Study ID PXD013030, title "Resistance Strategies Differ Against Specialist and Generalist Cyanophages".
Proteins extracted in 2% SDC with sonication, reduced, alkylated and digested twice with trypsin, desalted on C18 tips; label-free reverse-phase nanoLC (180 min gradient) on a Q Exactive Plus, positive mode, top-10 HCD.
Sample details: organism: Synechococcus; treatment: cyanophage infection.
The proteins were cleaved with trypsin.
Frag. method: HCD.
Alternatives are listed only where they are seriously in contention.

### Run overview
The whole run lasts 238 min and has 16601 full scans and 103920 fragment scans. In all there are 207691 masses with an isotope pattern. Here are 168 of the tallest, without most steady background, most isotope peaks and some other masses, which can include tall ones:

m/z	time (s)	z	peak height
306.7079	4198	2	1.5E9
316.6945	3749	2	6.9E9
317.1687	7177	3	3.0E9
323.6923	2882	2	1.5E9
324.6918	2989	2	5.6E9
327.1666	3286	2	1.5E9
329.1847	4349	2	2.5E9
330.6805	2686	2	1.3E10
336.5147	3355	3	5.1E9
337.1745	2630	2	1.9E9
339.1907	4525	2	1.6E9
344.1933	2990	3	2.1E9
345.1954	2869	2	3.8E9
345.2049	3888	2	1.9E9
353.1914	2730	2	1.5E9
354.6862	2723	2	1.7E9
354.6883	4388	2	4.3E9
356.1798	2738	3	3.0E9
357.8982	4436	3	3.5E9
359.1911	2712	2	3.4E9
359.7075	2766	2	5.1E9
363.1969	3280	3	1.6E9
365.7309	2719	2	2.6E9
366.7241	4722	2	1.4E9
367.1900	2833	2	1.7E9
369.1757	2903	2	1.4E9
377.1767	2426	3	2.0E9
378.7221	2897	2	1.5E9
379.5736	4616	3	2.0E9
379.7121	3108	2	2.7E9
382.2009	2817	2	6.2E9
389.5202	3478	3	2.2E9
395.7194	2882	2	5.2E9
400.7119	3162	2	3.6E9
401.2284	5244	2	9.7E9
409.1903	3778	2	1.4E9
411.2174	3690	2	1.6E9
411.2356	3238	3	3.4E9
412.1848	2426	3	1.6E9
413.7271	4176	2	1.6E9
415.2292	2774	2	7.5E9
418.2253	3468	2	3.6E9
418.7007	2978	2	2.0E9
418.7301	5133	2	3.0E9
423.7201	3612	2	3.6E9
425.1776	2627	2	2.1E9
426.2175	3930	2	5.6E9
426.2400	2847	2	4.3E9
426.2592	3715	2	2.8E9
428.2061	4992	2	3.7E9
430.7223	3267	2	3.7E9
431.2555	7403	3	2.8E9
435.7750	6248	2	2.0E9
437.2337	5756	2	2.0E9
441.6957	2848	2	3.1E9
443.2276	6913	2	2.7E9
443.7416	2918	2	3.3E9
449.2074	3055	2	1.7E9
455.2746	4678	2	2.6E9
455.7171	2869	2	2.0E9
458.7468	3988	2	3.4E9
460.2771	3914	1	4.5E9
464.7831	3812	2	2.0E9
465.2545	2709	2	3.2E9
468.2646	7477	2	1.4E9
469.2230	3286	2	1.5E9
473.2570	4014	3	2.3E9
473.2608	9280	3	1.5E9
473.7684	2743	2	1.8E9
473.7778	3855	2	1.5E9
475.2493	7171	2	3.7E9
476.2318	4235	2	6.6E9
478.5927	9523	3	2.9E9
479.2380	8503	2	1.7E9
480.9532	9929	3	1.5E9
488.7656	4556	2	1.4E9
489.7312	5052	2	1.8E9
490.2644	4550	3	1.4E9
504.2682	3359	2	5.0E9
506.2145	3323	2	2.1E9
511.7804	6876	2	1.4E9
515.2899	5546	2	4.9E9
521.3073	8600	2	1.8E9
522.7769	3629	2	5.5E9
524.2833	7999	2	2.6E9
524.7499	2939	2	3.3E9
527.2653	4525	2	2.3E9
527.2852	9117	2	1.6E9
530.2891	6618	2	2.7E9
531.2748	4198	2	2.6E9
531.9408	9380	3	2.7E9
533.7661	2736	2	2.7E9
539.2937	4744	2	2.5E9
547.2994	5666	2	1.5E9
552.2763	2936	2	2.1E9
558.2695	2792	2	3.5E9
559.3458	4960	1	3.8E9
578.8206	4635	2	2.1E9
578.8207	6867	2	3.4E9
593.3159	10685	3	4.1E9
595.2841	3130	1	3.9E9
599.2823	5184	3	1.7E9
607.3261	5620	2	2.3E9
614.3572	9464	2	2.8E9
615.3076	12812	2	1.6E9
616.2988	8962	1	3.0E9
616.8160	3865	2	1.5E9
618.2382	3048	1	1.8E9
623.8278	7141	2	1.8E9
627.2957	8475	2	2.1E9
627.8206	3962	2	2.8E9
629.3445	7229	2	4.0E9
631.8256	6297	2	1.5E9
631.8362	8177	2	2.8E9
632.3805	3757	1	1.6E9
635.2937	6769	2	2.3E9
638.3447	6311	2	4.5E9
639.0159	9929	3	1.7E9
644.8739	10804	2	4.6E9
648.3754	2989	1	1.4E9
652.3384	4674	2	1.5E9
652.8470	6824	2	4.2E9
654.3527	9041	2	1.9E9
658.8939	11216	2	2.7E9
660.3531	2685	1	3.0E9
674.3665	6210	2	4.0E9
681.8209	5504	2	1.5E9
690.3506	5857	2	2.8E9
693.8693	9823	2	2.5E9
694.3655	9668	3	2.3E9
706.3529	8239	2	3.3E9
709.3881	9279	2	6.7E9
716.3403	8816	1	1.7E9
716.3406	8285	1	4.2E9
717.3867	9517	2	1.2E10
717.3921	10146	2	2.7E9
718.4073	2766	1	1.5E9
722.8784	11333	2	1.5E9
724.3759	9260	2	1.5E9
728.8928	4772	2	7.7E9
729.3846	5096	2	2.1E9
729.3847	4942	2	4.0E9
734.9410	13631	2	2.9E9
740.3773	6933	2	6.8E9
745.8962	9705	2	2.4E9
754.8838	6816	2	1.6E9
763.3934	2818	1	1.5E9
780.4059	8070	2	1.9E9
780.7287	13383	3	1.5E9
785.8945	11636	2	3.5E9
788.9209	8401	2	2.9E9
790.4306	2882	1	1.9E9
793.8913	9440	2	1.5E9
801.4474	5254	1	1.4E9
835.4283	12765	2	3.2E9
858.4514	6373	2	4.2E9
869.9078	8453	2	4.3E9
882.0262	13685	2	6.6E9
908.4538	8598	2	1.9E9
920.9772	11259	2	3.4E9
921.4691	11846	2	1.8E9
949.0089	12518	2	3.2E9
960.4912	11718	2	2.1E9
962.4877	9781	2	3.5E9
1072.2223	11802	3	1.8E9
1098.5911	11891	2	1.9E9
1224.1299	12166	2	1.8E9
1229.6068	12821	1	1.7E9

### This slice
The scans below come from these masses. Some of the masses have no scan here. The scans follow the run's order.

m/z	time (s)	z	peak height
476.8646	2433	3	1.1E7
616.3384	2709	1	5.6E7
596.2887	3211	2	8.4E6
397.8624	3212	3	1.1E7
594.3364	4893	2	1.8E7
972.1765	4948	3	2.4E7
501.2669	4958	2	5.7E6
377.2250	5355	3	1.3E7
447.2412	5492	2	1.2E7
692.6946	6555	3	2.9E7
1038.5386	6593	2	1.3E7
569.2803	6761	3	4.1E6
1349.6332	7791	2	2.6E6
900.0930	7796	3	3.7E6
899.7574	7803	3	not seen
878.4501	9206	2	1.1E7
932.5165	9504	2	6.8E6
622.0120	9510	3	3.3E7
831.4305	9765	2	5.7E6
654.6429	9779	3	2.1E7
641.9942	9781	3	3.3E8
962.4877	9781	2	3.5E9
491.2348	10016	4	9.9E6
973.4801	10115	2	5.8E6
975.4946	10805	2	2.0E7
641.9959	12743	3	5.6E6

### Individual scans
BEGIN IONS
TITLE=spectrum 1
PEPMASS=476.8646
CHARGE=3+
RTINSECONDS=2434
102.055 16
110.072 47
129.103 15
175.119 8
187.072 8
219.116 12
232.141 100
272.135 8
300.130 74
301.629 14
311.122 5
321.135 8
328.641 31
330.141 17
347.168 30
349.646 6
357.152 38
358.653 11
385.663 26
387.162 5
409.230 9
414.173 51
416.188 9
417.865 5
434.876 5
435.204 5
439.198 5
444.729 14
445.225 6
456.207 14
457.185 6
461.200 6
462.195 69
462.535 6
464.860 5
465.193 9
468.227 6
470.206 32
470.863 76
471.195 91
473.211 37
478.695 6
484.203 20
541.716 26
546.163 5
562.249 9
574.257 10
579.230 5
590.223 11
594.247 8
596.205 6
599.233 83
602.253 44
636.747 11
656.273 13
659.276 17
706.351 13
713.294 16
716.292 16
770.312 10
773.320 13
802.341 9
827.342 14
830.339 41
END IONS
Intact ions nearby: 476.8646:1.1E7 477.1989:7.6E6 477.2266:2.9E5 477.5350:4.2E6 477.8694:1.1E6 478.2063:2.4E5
Fragment annotation: y1 +R 175.119, y2 +G 232.141, y3 +D 347.168, y4 +D 462.195, y5^2 +H 300.130, y6 +G 656.273, y6^2 328.641, y7 +G 713.294, y7^2 357.152, y8 +G 770.312, y8^2 385.663, y9 +G 827.342, y9^2 414.173, y10^2 +E 478.695, y13^2 +SGG 579.230, y14^2 +D 636.747, b2 +RD 272.135, b4 +SG 416.188, b5 +G 473.211, b6 +E 602.253, b6^2 301.629, b7 +G 659.276, b7^2 330.141, b8 +G 716.292, b8^2 358.653, b9 +G 773.320, b9^2 387.162, b10 +G 830.339, b11^2 +H 484.203, b12^2 +D 541.716, b13^2 +D 599.233, b7-H2O^2 321.135, b8-H2O^2 349.646, b13-H2O^2 590.223, a6 574.257, a10 802.341, p-H2O^3 470.863, p-NH3^3 471.195, int(GE) 187.072, Imm-E 102.055, Imm-H 110.072
Leading candidate: RDSGGEGGGGHDDGR
Estimated confidence: 0.99

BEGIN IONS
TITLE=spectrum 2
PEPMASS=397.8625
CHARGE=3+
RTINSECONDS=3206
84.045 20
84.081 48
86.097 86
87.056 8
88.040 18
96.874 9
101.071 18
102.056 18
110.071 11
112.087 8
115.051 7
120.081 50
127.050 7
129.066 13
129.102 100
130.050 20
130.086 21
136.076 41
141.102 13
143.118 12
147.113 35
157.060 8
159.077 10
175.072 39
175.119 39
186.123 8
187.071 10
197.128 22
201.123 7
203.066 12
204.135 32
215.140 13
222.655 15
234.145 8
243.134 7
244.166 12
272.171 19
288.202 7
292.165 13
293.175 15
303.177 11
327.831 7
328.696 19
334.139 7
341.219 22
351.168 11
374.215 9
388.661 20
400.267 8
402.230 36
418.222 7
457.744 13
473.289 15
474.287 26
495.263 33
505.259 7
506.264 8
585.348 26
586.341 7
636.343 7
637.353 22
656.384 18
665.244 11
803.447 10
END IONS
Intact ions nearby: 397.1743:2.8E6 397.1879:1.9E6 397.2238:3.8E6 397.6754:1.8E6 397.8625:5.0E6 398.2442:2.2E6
Fragment annotation: y1 +R 175.119, y2 +P 272.171, y3 +K 400.267, y5 +GQ 585.348, y5^2 293.175, y6 +A 656.384, y6^2 328.696, y7 +F 803.447, y7^2 402.230, y9^2 +GE 495.263, b2 +DS 203.066, y8-H2O^2 457.744, a1 88.040, a2 175.072, int(GEF) 334.139, Imm-E-H2O 84.045, Imm-K-NH3 84.081, Imm-Q 101.071, Imm-E 102.056, Imm-R-NH3 112.087, Imm-F 120.081
Leading candidate: DSGEFAGQKPR
Estimated confidence: 0.99

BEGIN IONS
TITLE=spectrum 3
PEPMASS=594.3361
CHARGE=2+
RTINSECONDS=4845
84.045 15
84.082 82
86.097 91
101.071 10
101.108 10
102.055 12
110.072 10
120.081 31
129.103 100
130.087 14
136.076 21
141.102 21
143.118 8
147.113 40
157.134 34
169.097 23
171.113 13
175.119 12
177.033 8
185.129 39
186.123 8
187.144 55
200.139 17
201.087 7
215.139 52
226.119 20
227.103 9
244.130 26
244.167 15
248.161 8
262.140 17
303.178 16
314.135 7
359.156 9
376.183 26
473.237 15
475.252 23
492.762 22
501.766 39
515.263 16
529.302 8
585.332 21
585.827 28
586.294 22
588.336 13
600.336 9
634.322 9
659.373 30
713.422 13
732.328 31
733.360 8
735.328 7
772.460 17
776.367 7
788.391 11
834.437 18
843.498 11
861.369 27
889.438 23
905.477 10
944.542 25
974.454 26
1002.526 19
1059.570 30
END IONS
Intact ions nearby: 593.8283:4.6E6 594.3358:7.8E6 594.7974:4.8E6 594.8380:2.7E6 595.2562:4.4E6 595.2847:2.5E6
Fragment annotation: y1 +K 147.113, y2 +D 262.140, y3 +N 376.183, y4 +V 475.252, y5 +I 588.336, y6 +A 659.373, y7 +L 772.460, y8 +A 843.498, y9 +T 944.542, y10 +D 1059.570, b2 +KD 244.130, b5 +TAL 529.302, b6 +A 600.336, b7 +I 713.422, y1-H2O 129.103, y1-NH3 130.087, y3-NH3 359.156, b2-H2O 226.119, b2-NH3 227.103, a1 101.108, p-H2O^2 585.332, p-NH3^2 585.827, Imm-K-NH3 84.082, Imm-L/I 86.097
Leading candidate: KDTALAIVNDK
Estimated confidence: 0.99

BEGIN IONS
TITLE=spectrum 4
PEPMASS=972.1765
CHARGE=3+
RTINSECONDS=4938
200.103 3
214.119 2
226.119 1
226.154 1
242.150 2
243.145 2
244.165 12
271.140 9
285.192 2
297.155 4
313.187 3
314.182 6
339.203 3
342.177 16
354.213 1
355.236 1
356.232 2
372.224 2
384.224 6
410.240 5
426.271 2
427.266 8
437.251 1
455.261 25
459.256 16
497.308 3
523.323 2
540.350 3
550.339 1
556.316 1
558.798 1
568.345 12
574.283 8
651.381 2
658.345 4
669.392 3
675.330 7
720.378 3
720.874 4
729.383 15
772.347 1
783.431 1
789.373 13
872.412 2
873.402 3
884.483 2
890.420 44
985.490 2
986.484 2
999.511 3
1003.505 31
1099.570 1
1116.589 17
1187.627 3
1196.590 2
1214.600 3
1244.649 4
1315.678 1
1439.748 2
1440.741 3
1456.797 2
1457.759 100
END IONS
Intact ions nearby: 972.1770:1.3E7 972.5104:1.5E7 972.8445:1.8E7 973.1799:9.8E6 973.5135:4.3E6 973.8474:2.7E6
Fragment annotation: no ion series assigned
Leading candidate: no peptide assigned

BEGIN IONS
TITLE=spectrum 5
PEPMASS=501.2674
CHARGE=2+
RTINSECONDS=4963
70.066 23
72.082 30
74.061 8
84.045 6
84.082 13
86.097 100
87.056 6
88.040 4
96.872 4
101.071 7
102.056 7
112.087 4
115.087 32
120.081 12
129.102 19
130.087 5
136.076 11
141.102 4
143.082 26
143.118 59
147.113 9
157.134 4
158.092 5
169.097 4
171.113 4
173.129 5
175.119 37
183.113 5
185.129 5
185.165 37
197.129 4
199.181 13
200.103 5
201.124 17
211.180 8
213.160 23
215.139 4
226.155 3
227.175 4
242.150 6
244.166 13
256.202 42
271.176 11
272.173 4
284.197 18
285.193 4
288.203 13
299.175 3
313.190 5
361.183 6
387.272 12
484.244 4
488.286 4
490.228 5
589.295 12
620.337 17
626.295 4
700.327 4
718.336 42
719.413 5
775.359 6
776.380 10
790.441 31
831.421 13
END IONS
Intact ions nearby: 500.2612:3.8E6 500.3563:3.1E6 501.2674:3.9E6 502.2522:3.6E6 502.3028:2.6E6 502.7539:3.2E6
Fragment annotation: y1 +R 175.119, y3 +GE 361.183, y4 +E 490.228, y5 +V 589.295, y6 +E 718.336, y7 +I 831.421, b1 +[Carbamidomethyl]-L 171.113, b2 +I 284.197, y1-NH3 158.092, y6-H2O 700.327, a1 143.118, a2 256.202, Imm-V 72.082, Imm-E-H2O 84.045, Imm-L/I 86.097, Imm-E 102.056, Imm-R-NH3 112.087
Leading candidate: [Carbamidomethyl]-LIEVEGER
Estimated confidence: 0.85

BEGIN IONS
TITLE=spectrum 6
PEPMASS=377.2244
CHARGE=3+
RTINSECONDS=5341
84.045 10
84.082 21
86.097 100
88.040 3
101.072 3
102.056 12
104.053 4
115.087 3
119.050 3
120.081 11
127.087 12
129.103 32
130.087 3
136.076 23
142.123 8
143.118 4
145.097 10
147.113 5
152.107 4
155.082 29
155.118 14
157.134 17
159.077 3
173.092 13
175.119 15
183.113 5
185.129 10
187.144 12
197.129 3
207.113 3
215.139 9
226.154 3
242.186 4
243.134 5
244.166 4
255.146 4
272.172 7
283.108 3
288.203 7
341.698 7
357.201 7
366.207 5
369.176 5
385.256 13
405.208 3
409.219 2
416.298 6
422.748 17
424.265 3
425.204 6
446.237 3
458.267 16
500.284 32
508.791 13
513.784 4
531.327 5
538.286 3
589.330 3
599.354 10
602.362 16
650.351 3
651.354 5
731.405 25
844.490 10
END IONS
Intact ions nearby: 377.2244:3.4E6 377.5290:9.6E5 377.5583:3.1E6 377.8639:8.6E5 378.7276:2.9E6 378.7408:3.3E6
Fragment annotation: y1 +R 175.119, y2 +I 288.203, y3 +K 416.298, y4 +D 531.327, y5 +A 602.362, y6 +E 731.405, y6^2 366.207, y7 +L 844.490, y7^2 422.748, y8^2 +A 458.267, y9^2 +T 508.791, b2 +LT 215.139, y6-H2O^2 357.201, b2-H2O 197.129, a2 187.144, int(TA-CO) 145.097, int(TA-H2O) 155.082, int(AL-CO) 157.134, int(TA) 173.092, int(AL) 185.129, int(KI) 242.186, int(LE) 243.134, Imm-E-H2O 84.045, Imm-K-NH3 84.082, Imm-L/I 86.097, Imm-D 88.040, Imm-E 102.056
Leading candidate: LTALEADKIR
Estimated confidence: 0.99

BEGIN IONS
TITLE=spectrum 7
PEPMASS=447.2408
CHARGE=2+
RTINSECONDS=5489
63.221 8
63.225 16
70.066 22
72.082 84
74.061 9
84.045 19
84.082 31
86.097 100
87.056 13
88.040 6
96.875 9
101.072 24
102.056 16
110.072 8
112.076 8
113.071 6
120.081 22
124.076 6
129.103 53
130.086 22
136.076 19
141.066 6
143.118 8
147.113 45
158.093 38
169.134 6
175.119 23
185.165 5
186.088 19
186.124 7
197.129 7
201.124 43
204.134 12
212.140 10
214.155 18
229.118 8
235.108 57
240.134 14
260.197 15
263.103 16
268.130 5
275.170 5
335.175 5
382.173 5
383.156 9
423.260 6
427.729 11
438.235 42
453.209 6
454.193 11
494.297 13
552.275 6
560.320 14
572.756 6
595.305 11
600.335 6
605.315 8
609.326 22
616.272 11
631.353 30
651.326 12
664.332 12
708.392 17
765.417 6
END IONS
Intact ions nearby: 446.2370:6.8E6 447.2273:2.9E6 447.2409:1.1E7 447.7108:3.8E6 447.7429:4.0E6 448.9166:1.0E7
Fragment annotation: y1 +K 147.113, y2 +I 260.197, y3 +Y 423.260, y4 +A 494.297, y5 +D 609.326, y6 +V 708.392, y7 +G 765.417, b2 +QG 186.088, y1-H2O 129.103, y1-NH3 130.086, b3-NH3 268.130, b4-H2O 382.173, b4-NH3 383.156, b5-H2O 453.209, b5-NH3 454.193, b6-H2O 616.272, a1 101.072, a2 158.093, p-H2O^2 438.235, int(AY) 235.108, Imm-V 72.082, Imm-Q-NH3 84.045, Imm-K-NH3 84.082, Imm-L/I 86.097, Imm-D 88.040, Imm-Y 136.076
Leading candidate: QGVDAYIK
Estimated confidence: 0.99

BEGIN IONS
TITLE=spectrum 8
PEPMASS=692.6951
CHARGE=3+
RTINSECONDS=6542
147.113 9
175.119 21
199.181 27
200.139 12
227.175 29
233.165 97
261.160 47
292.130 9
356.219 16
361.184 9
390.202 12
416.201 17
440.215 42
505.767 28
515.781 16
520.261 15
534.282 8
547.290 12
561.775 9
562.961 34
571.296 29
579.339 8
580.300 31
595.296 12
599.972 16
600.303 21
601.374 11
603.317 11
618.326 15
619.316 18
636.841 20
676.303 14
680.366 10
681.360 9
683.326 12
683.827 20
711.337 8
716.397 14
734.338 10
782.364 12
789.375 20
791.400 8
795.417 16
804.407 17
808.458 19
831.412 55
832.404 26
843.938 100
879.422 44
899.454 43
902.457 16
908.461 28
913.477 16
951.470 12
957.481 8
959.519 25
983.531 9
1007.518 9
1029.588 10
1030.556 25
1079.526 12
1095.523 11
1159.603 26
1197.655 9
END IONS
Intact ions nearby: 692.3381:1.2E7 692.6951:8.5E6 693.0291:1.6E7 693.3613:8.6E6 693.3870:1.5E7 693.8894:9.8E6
Fragment annotation: y1 +K 147.113, y7 711.337, y8 +A 782.364, y9 +P 879.422, y9^2 440.215, y10 +K 1007.518, y11^2 +D 561.775, y15^2 795.417, y16^2 +P 843.938, y16^3 562.961, y17^2 +E 908.461, b2 +FI 261.160, b3 +E 390.202, b10 1197.655, y2-H2O 200.139, y17-H2O^2 899.454, b7-NH3 808.458, a2 233.165, int(GYA) 292.130, int(PPKLED) 680.366
Leading candidate: FIEPPKLEDKPAESGGYAK
Estimated confidence: 0.99
Looks chimeric with: LLEAKDDALIER, 2+, precursor 693.39. Ions: y1 175.119, b2 227.175, b3 356.219, y6 716.397, y8 959.519, y9 1030.556, y10 1159.603

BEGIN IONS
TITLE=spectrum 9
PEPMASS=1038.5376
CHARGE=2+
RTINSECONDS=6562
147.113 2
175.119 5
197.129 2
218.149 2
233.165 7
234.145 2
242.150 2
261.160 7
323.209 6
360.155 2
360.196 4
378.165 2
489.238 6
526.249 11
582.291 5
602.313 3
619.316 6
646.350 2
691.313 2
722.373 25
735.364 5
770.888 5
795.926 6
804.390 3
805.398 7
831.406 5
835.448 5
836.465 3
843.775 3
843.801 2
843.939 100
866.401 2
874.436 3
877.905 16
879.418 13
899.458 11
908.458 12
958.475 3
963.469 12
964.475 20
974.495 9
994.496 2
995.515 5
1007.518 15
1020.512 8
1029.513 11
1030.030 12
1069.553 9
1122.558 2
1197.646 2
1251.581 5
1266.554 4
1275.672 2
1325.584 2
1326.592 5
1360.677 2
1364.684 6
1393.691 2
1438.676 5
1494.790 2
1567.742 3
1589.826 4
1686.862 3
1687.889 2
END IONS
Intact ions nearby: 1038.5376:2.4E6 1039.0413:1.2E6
Same neutral mass as scan 8, at another charge and at about the same time. Recurring here: that scan's b2, b10, y1, y9, y10, y16^2 and y17^2.
Fragment annotation: y1 +K 147.113, y2 +A 218.149, y6 582.291, y9 +PAE 879.418, y10 +K 1007.518, y11 +D 1122.558, y12 +E 1251.581, y13 +L 1364.684, y15 +PK 1589.826, y16 +P 1686.862, y16^2 843.939, y17^2 +E 908.458, b2 +FI 261.160, b9 1069.553, b10 +K 1197.646, b13 +PAE 1494.790, y17-H2O^2 899.458, a2 233.165, p-H2O^2 1029.513, p-NH3^2 1030.030, int(PPK) 323.209
Leading candidate: FIEPPKLEDKPAESGGYAK
Estimated confidence: 0.99

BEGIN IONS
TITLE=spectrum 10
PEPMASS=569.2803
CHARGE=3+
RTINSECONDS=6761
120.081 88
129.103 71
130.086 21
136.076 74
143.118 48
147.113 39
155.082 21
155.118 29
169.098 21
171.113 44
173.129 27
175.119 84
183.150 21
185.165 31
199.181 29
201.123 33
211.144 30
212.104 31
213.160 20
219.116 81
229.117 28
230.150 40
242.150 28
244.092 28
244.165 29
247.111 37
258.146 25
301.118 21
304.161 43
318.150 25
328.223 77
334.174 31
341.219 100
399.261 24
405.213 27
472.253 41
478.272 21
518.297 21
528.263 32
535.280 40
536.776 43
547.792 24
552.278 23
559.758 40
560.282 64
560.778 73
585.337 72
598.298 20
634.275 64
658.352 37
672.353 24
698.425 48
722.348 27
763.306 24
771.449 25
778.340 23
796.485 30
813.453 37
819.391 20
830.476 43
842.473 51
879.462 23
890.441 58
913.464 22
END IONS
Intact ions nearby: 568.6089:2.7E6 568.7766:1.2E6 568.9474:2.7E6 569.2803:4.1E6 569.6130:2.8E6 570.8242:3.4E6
Fragment annotation: y1 +R 175.119, y2 +E 304.161, y6 634.275, b4 472.253, b5 +L 585.337, b6 +L 698.425, b7 +D 813.453, y13-NH3^2 722.348
Leading candidate: RSLDLLDQEGTGDER selected as M+2
Estimated confidence: 0.99

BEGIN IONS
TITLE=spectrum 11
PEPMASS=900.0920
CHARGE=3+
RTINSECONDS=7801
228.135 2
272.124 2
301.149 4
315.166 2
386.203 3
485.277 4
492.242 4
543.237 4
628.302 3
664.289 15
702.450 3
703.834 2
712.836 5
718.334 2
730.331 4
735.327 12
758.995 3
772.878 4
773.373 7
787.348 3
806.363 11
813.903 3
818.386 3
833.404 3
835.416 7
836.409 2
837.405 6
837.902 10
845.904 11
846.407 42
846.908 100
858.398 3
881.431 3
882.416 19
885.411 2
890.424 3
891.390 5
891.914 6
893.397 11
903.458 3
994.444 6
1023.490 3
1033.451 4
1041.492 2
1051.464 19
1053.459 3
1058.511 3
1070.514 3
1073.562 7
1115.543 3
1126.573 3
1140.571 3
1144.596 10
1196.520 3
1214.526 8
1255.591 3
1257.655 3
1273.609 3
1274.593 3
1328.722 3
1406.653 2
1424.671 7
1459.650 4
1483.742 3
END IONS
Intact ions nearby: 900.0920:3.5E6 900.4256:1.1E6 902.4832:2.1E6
Fragment annotation: y4 492.242, y6 +GD 664.289, y7 +A 735.327, y8 +A 806.363, y9 +S 893.397, y10 +T 994.444, y11 +G 1051.464, y12 +Y 1214.526, y14 +PL 1424.671, y14^2 712.836, b3 +VSN 301.149, b5 +LA 485.277, b9 858.398, b11 +TV 1058.511, b13 +QS 1273.609, b15 +PL 1483.742, y11-H2O 1033.451, y12-H2O 1196.520, y14-H2O 1406.653, y14-H2O^2 703.834, b11-NH3 1041.492, b13-H2O 1255.591, int(SNL) 315.166, int(SNLA) 386.203
Leading candidate: VSNLAGDNSTVQSPLYGTSAAGDESTR selected as M+1
Estimated confidence: 0.99

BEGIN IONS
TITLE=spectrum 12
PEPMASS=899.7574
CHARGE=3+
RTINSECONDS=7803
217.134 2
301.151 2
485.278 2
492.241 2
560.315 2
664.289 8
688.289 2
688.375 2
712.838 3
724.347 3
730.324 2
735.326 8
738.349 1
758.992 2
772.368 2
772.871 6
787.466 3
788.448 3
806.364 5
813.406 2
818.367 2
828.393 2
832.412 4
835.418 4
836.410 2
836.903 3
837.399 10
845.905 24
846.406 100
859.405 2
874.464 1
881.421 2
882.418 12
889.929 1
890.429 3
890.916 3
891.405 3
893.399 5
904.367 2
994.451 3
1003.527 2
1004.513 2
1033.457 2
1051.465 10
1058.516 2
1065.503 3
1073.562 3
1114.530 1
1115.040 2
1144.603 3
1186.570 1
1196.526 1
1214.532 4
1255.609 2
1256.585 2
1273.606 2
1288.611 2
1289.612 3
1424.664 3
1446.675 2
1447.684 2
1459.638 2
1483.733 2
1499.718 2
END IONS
Fragment annotation: y4 492.241, y6 +GD 664.289, y7 +A 735.326, y8 +A 806.364, y9 +S 893.399, y10 +T 994.451, y11 +G 1051.465, y12 +Y 1214.532, y14 +PL 1424.664, y14^2 712.838, b3 +VSN 301.151, b5 +LA 485.278, b11 1058.516, b12 +Q 1186.570, b13 +S 1273.606, b15 +PL 1483.733, y11-H2O 1033.457, y12-H2O 1196.526, b13-NH3 1256.585
Leading candidate: VSNLAGDNSTVQSPLYGTSAAGDESTR
Estimated confidence: 0.99

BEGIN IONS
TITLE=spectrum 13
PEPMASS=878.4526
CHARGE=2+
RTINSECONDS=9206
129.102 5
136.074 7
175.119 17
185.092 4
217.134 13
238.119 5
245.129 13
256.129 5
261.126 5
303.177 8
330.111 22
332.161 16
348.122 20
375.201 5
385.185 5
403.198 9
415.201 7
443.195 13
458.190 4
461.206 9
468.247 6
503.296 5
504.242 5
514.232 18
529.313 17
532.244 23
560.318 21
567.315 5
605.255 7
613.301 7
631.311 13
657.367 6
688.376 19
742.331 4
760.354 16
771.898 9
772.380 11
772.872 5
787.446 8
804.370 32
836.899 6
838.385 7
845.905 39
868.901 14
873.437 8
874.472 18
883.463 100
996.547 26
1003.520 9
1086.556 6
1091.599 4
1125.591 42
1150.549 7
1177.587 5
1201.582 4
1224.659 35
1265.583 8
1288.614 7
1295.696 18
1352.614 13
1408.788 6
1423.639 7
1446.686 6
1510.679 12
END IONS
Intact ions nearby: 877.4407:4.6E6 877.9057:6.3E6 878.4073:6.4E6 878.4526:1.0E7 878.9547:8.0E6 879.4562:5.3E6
Fragment annotation: y1 +R 175.119, y5 529.313, y6 +Q 657.367, y8 +PE 883.463, y9 +I 996.547, y10 +E 1125.591, y11 +V 1224.659, y12 +A 1295.696, y13 +L 1408.788, b3 +EAM[Oxidation] 348.122, b4 +L 461.206, b5 +A 532.244, b6 +V 631.311, b7 +E 760.354, b8 +I 873.437, b3-H2O 330.111, b4-H2O 443.195, b5-CH4SO 468.247, b5-H2O 514.232, b6-CH4SO 567.315, b6-H2O 613.301, int(M[Oxidation]L) 261.126
Leading candidate: EAM[Oxidation]LAVEIPEQPGSLR
Estimated confidence: 0.99
Looks chimeric with: FPSASDM[Oxidation]ESVQGSIQR, 2+, precursor 877.90. Ions: b2 245.129, y2 303.177, b3 332.161, b4 403.198, y4 503.296, y5 560.318, b6 605.255, y6 688.376, y7 787.446, y8 874.472, y9 1003.520, y10 1150.549, y11 1265.583, y12 1352.614, y13 1423.639, y14 1510.679

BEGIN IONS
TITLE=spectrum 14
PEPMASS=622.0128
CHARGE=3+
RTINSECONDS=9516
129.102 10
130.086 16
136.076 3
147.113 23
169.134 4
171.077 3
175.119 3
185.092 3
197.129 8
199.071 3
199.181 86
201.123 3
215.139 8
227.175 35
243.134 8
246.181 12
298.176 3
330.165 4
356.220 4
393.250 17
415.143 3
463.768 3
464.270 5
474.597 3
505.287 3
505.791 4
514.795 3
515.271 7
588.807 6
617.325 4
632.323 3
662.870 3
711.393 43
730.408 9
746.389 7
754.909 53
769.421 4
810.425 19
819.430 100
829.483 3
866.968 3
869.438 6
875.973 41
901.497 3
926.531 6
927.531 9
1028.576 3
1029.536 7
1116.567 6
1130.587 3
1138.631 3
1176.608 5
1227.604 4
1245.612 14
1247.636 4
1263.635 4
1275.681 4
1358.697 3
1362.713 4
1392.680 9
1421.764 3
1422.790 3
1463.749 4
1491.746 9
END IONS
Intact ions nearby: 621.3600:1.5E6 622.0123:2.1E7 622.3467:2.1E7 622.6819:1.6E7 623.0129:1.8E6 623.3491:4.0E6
Fragment annotation: y1 +K 147.113, y2 +V 246.181, y3 +F 393.250, y3^2 197.129, y7 869.438, y9 +LR 1138.631, y11^2 +SV 662.870, y12^2 +P 711.393, y13^2 +S 754.909, y14^2 +E 819.430, y15^2 +L 875.973, b2 +IL 227.175, b3 +E 356.220, y1-H2O 129.102, y1-NH3 130.086, y13-NH3^2 746.389, y14-H2O^2 810.425, y15-H2O^2 866.968, a2 199.181, int(SP) 185.092, int(LE-CO) 215.139, int(LE) 243.134, int(LES) 330.165, Imm-Y 136.076
Leading candidate: ILESPSVLRPTYDFVK
Estimated confidence: 0.99

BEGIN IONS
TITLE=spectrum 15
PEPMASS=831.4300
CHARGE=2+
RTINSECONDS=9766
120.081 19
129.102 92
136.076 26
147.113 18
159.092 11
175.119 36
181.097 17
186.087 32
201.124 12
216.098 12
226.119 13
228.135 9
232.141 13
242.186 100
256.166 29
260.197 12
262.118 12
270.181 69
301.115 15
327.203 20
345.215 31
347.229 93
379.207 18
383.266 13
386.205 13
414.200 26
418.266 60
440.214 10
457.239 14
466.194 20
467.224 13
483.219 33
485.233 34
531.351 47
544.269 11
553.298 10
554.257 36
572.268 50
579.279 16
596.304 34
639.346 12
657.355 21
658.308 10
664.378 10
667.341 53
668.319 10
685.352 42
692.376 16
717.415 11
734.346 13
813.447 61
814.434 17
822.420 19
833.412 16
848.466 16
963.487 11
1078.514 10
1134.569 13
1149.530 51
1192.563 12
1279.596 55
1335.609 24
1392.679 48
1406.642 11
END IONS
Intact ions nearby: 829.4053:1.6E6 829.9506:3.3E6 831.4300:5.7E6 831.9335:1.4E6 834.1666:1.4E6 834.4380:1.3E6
Fragment annotation: y1 +R 175.119, y6 692.376, y8 +GV 848.466, y9 +D 963.487, y10 +D 1078.514, y11 +N 1192.563, y12 +S 1279.596, y13 +I 1392.679, b2 +[Carbamidomethyl]-VL 270.181, b3 +I 383.266, y4-NH3 457.239, a1 129.102, a2 242.186, p-H2O^2 822.420, Imm-F 120.081
Leading candidate: [Carbamidomethyl]-VLISNDDGVFAEGIR
Estimated confidence: 0.70

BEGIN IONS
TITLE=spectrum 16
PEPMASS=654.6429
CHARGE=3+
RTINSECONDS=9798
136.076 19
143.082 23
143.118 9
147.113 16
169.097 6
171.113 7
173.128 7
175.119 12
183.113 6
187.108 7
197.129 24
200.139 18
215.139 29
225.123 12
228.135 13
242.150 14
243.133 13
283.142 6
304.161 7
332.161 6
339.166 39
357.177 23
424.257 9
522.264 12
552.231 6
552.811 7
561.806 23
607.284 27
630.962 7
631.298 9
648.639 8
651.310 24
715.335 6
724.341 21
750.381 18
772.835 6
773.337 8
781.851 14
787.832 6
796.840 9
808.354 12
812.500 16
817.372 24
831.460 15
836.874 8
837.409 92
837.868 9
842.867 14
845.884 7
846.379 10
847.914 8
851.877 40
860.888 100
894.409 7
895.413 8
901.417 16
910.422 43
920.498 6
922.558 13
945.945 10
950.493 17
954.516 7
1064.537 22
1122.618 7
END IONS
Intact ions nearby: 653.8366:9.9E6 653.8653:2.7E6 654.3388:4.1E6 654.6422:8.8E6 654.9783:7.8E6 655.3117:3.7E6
Fragment annotation: y1 +K 147.113, y9 831.460, y16^2 781.851, y17^2 +A 817.372, y18^2 +S 860.888, y19^2 +V 910.422, y19^3 607.284, y20^2 +A 945.945, y20^3 630.962, b2 +AA 143.082, b3 +V 242.150, y16-NH3^2 773.337, y18-H2O^2 851.877, y19-H2O^2 901.417, p-H2O^3 648.639, int(IGG) 228.135, int(GGEL) 357.177, y20^3 13C 631.298
Leading candidate: AAVSADSSGSFIGGGELASLK plus a calcium ion in place of two protons (+37.947 Da), site not determined
Estimated confidence: 0.40

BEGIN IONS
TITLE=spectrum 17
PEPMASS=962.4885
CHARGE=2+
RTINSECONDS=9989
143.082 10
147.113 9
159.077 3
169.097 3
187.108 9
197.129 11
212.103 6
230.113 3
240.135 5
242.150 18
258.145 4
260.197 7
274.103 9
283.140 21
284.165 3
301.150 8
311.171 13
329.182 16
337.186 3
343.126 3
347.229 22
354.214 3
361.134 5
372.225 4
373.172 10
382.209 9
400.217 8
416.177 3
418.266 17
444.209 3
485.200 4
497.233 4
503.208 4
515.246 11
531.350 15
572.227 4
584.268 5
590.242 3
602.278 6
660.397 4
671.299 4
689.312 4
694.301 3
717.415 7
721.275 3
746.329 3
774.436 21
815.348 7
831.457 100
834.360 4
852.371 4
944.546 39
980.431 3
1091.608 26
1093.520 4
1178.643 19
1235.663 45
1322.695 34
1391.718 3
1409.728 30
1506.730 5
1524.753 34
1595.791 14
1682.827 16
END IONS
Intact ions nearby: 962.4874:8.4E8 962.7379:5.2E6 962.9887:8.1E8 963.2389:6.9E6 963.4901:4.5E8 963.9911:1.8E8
Fragment annotation: y1 +K 147.113, y2 +L 260.197, y3 +S 347.229, y4 +A 418.266, y5 +L 531.350, y6 +E 660.397, y7 +G 717.415, y8 +G 774.436, y9 +G 831.457, y10 +I 944.546, y11 +F 1091.608, y12 +S 1178.643, y13 +G 1235.663, y14 +S 1322.695, y15 +S 1409.728, y16 +D 1524.753, y17 +A 1595.791, y18 +S 1682.827, b2 +AA 143.082, b3 +V 242.150, b4 +S 329.182, b5 +A 400.217, b6 +D 515.246, b7 +S 602.278, b8 +S 689.312, b9 +G 746.329, b11 +SF 980.431, b12 +I 1093.520, y15-H2O 1391.718, b4-H2O 311.171, b5-H2O 382.209, b6-H2O 497.233, b7-H2O 584.268, b8-H2O 671.299, b10-H2O 815.348, a5 372.225, int(SA) 159.077, int(VS-H2O) 169.097, int(VS) 187.108, int(AVS-H2O) 240.135, int(AVS) 258.145, int(SAD) 274.103, int(SADS) 361.134, int(VSAD) 373.172
Leading candidate: AAVSADSSGSFIGGGELASLK
Estimated confidence: 0.99

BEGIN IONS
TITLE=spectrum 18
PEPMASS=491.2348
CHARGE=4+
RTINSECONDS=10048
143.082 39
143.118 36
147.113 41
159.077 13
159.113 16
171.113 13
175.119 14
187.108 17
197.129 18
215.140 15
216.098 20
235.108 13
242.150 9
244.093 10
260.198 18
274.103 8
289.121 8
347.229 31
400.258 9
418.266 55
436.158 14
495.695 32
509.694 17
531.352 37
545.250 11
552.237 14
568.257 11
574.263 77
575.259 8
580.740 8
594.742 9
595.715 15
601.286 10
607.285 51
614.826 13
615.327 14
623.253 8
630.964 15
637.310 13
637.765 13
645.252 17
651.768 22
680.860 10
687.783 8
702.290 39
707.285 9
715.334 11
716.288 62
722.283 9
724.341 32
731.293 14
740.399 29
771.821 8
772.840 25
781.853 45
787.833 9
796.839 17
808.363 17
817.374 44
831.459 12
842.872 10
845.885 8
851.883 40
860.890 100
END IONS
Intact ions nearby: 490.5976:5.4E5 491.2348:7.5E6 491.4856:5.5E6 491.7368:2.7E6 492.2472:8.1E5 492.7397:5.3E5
Fragment annotation: no ion series assigned
Leading candidate: none found

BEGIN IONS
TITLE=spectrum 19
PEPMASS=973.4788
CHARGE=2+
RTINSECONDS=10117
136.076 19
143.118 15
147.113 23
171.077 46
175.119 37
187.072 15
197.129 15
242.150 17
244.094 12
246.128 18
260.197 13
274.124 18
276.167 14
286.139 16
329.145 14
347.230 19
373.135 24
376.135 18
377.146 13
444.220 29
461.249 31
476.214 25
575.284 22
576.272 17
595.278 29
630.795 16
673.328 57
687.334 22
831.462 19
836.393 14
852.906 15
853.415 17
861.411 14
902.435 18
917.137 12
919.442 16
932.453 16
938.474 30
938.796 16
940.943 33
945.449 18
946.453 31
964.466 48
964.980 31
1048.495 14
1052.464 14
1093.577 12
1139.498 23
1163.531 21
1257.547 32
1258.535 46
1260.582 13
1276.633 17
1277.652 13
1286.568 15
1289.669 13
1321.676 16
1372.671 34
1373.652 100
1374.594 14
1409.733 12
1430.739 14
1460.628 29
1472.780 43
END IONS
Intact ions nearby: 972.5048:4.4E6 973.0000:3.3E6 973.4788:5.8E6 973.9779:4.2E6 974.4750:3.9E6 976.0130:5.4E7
Fragment annotation: y1 +K 147.113, y2 +L 260.197, y3 +S 347.230, y9 831.462, y15 1409.733, y18^2 +SAD[Cation:Na] 852.906, y19^2 +V 902.435, b3 +AAV 242.150, b15 1286.568, p-H2O^2 964.466, y18^2 13C 853.415
Leading candidate: AAVSADSSGSFIGGGELASLK + a sodium ion in place of a proton (+21.982 Da) (site open)
Estimated confidence: 0.40

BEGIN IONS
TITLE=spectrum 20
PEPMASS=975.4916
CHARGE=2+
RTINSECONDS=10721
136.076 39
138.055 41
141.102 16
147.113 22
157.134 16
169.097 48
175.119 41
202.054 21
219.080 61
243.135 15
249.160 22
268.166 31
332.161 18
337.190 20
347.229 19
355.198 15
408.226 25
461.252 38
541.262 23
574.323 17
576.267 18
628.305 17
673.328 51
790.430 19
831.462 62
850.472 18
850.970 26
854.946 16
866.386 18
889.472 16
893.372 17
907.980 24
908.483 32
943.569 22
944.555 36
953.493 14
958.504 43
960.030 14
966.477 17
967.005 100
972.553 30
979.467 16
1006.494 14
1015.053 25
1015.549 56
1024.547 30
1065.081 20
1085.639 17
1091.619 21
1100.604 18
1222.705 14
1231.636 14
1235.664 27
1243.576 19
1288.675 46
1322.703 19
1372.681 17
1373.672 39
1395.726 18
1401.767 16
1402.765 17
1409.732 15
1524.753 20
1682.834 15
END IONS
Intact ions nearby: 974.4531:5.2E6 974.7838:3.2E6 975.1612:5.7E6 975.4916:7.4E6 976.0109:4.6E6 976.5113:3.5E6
Compared with scan 17, the neutral mass is about 26.01 Da heavier. The peaks in common include that scan's y9, y10, y11, y13, y14, y15, y16 and y18. Moved by the same mass: scan 17's b4 to 355.198, b6 to 541.262.
Fragment annotation: y1 +K 147.113, y3 +SL 347.229, y9 831.462, y10 +I 944.555, y11 +F 1091.619, y13 +GS 1235.664, y14 +S 1322.703, y15 +S 1409.732, y16 +D 1524.753, y18 +SA 1682.834, b2 +[Delta:H(2)C(2)]-AA 169.097, b3 +V 268.166, b4 +S 355.198, b6 +AD 541.262, b4-H2O 337.190, b5-H2O 408.226, a2 141.102
Leading candidate: [Delta:H(2)C(2)]-AAVSADSSGSFIGGGELASLK
Estimated confidence: 0.80

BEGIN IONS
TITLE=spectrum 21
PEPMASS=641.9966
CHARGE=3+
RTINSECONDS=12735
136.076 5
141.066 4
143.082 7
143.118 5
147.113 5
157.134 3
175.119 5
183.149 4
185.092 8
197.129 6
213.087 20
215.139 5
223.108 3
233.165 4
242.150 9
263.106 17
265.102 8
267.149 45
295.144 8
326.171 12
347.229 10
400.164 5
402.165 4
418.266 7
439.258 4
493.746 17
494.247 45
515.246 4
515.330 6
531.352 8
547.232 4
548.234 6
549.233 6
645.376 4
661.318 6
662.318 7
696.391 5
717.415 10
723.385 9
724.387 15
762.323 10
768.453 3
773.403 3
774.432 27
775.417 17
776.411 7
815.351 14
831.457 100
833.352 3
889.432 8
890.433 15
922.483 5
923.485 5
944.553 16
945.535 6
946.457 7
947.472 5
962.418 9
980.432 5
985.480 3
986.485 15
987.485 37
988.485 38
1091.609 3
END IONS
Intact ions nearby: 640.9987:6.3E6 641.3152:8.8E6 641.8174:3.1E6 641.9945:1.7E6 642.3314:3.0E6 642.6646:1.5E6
The same neutral mass as scan 17, in a different charge state, but 46 min later. Shared peaks include that scan's y1, y3, y4, y5, y7, y8, y9 and y11.
Fragment annotation: y1 +K 147.113, y3 +SL 347.229, y4 +A 418.266, y5 +L 531.352, y7 +GE 717.415, y8 +G 774.432, y9 +G 831.457, y11 +FI 1091.609, b2 +AA 143.082, b3 +V 242.150, b6 +SAD 515.246, b11 980.432, b10-H2O 815.351, b11-H2O 962.418
Leading candidate: AAVSADSSGSFIGGGELASLK
Estimated confidence: 0.99

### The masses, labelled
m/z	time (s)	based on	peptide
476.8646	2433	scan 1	RDSGGEGGGGHDDGR
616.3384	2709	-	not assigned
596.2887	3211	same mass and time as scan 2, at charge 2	DSGEFAGQKPR
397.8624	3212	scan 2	DSGEFAGQKPR
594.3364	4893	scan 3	KDTALAIVNDK
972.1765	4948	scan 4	not assigned
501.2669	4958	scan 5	[Carbamidomethyl]-LIEVEGER
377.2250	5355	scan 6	LTALEADKIR
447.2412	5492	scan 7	QGVDAYIK
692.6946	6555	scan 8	FIEPPKLEDKPAESGGYAK
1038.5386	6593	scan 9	FIEPPKLEDKPAESGGYAK
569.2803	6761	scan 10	RSLDLLDQEGTGDER selected as M+2
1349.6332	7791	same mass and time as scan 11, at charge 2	VSNLAGDNSTVQSPLYGTSAAGDESTR selected as M+1
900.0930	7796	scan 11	VSNLAGDNSTVQSPLYGTSAAGDESTR selected as M+1
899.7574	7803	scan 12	VSNLAGDNSTVQSPLYGTSAAGDESTR
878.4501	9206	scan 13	EAM[Oxidation]LAVEIPEQPGSLR
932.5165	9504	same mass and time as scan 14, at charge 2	ILESPSVLRPTYDFVK
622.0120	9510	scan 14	ILESPSVLRPTYDFVK
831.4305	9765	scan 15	[Carbamidomethyl]-VLISNDDGVFAEGIR (uncertain)
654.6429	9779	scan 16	AAVSADSSGSFIGGGELASLK, carrying a calcium ion in place of two protons (+37.947 Da) at an undetermined site (only a guess)
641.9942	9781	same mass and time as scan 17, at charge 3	AAVSADSSGSFIGGGELASLK
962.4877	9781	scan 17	AAVSADSSGSFIGGGELASLK
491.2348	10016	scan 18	not assigned
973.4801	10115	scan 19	AAVSADSSGSFIGGGELASLK with a sodium ion in place of a proton (+21.982 Da) (unlocalised) (only a guess)
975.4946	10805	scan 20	[Delta:H(2)C(2)]-AAVSADSSGSFIGGGELASLK (uncertain)
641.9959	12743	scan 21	AAVSADSSGSFIGGGELASLK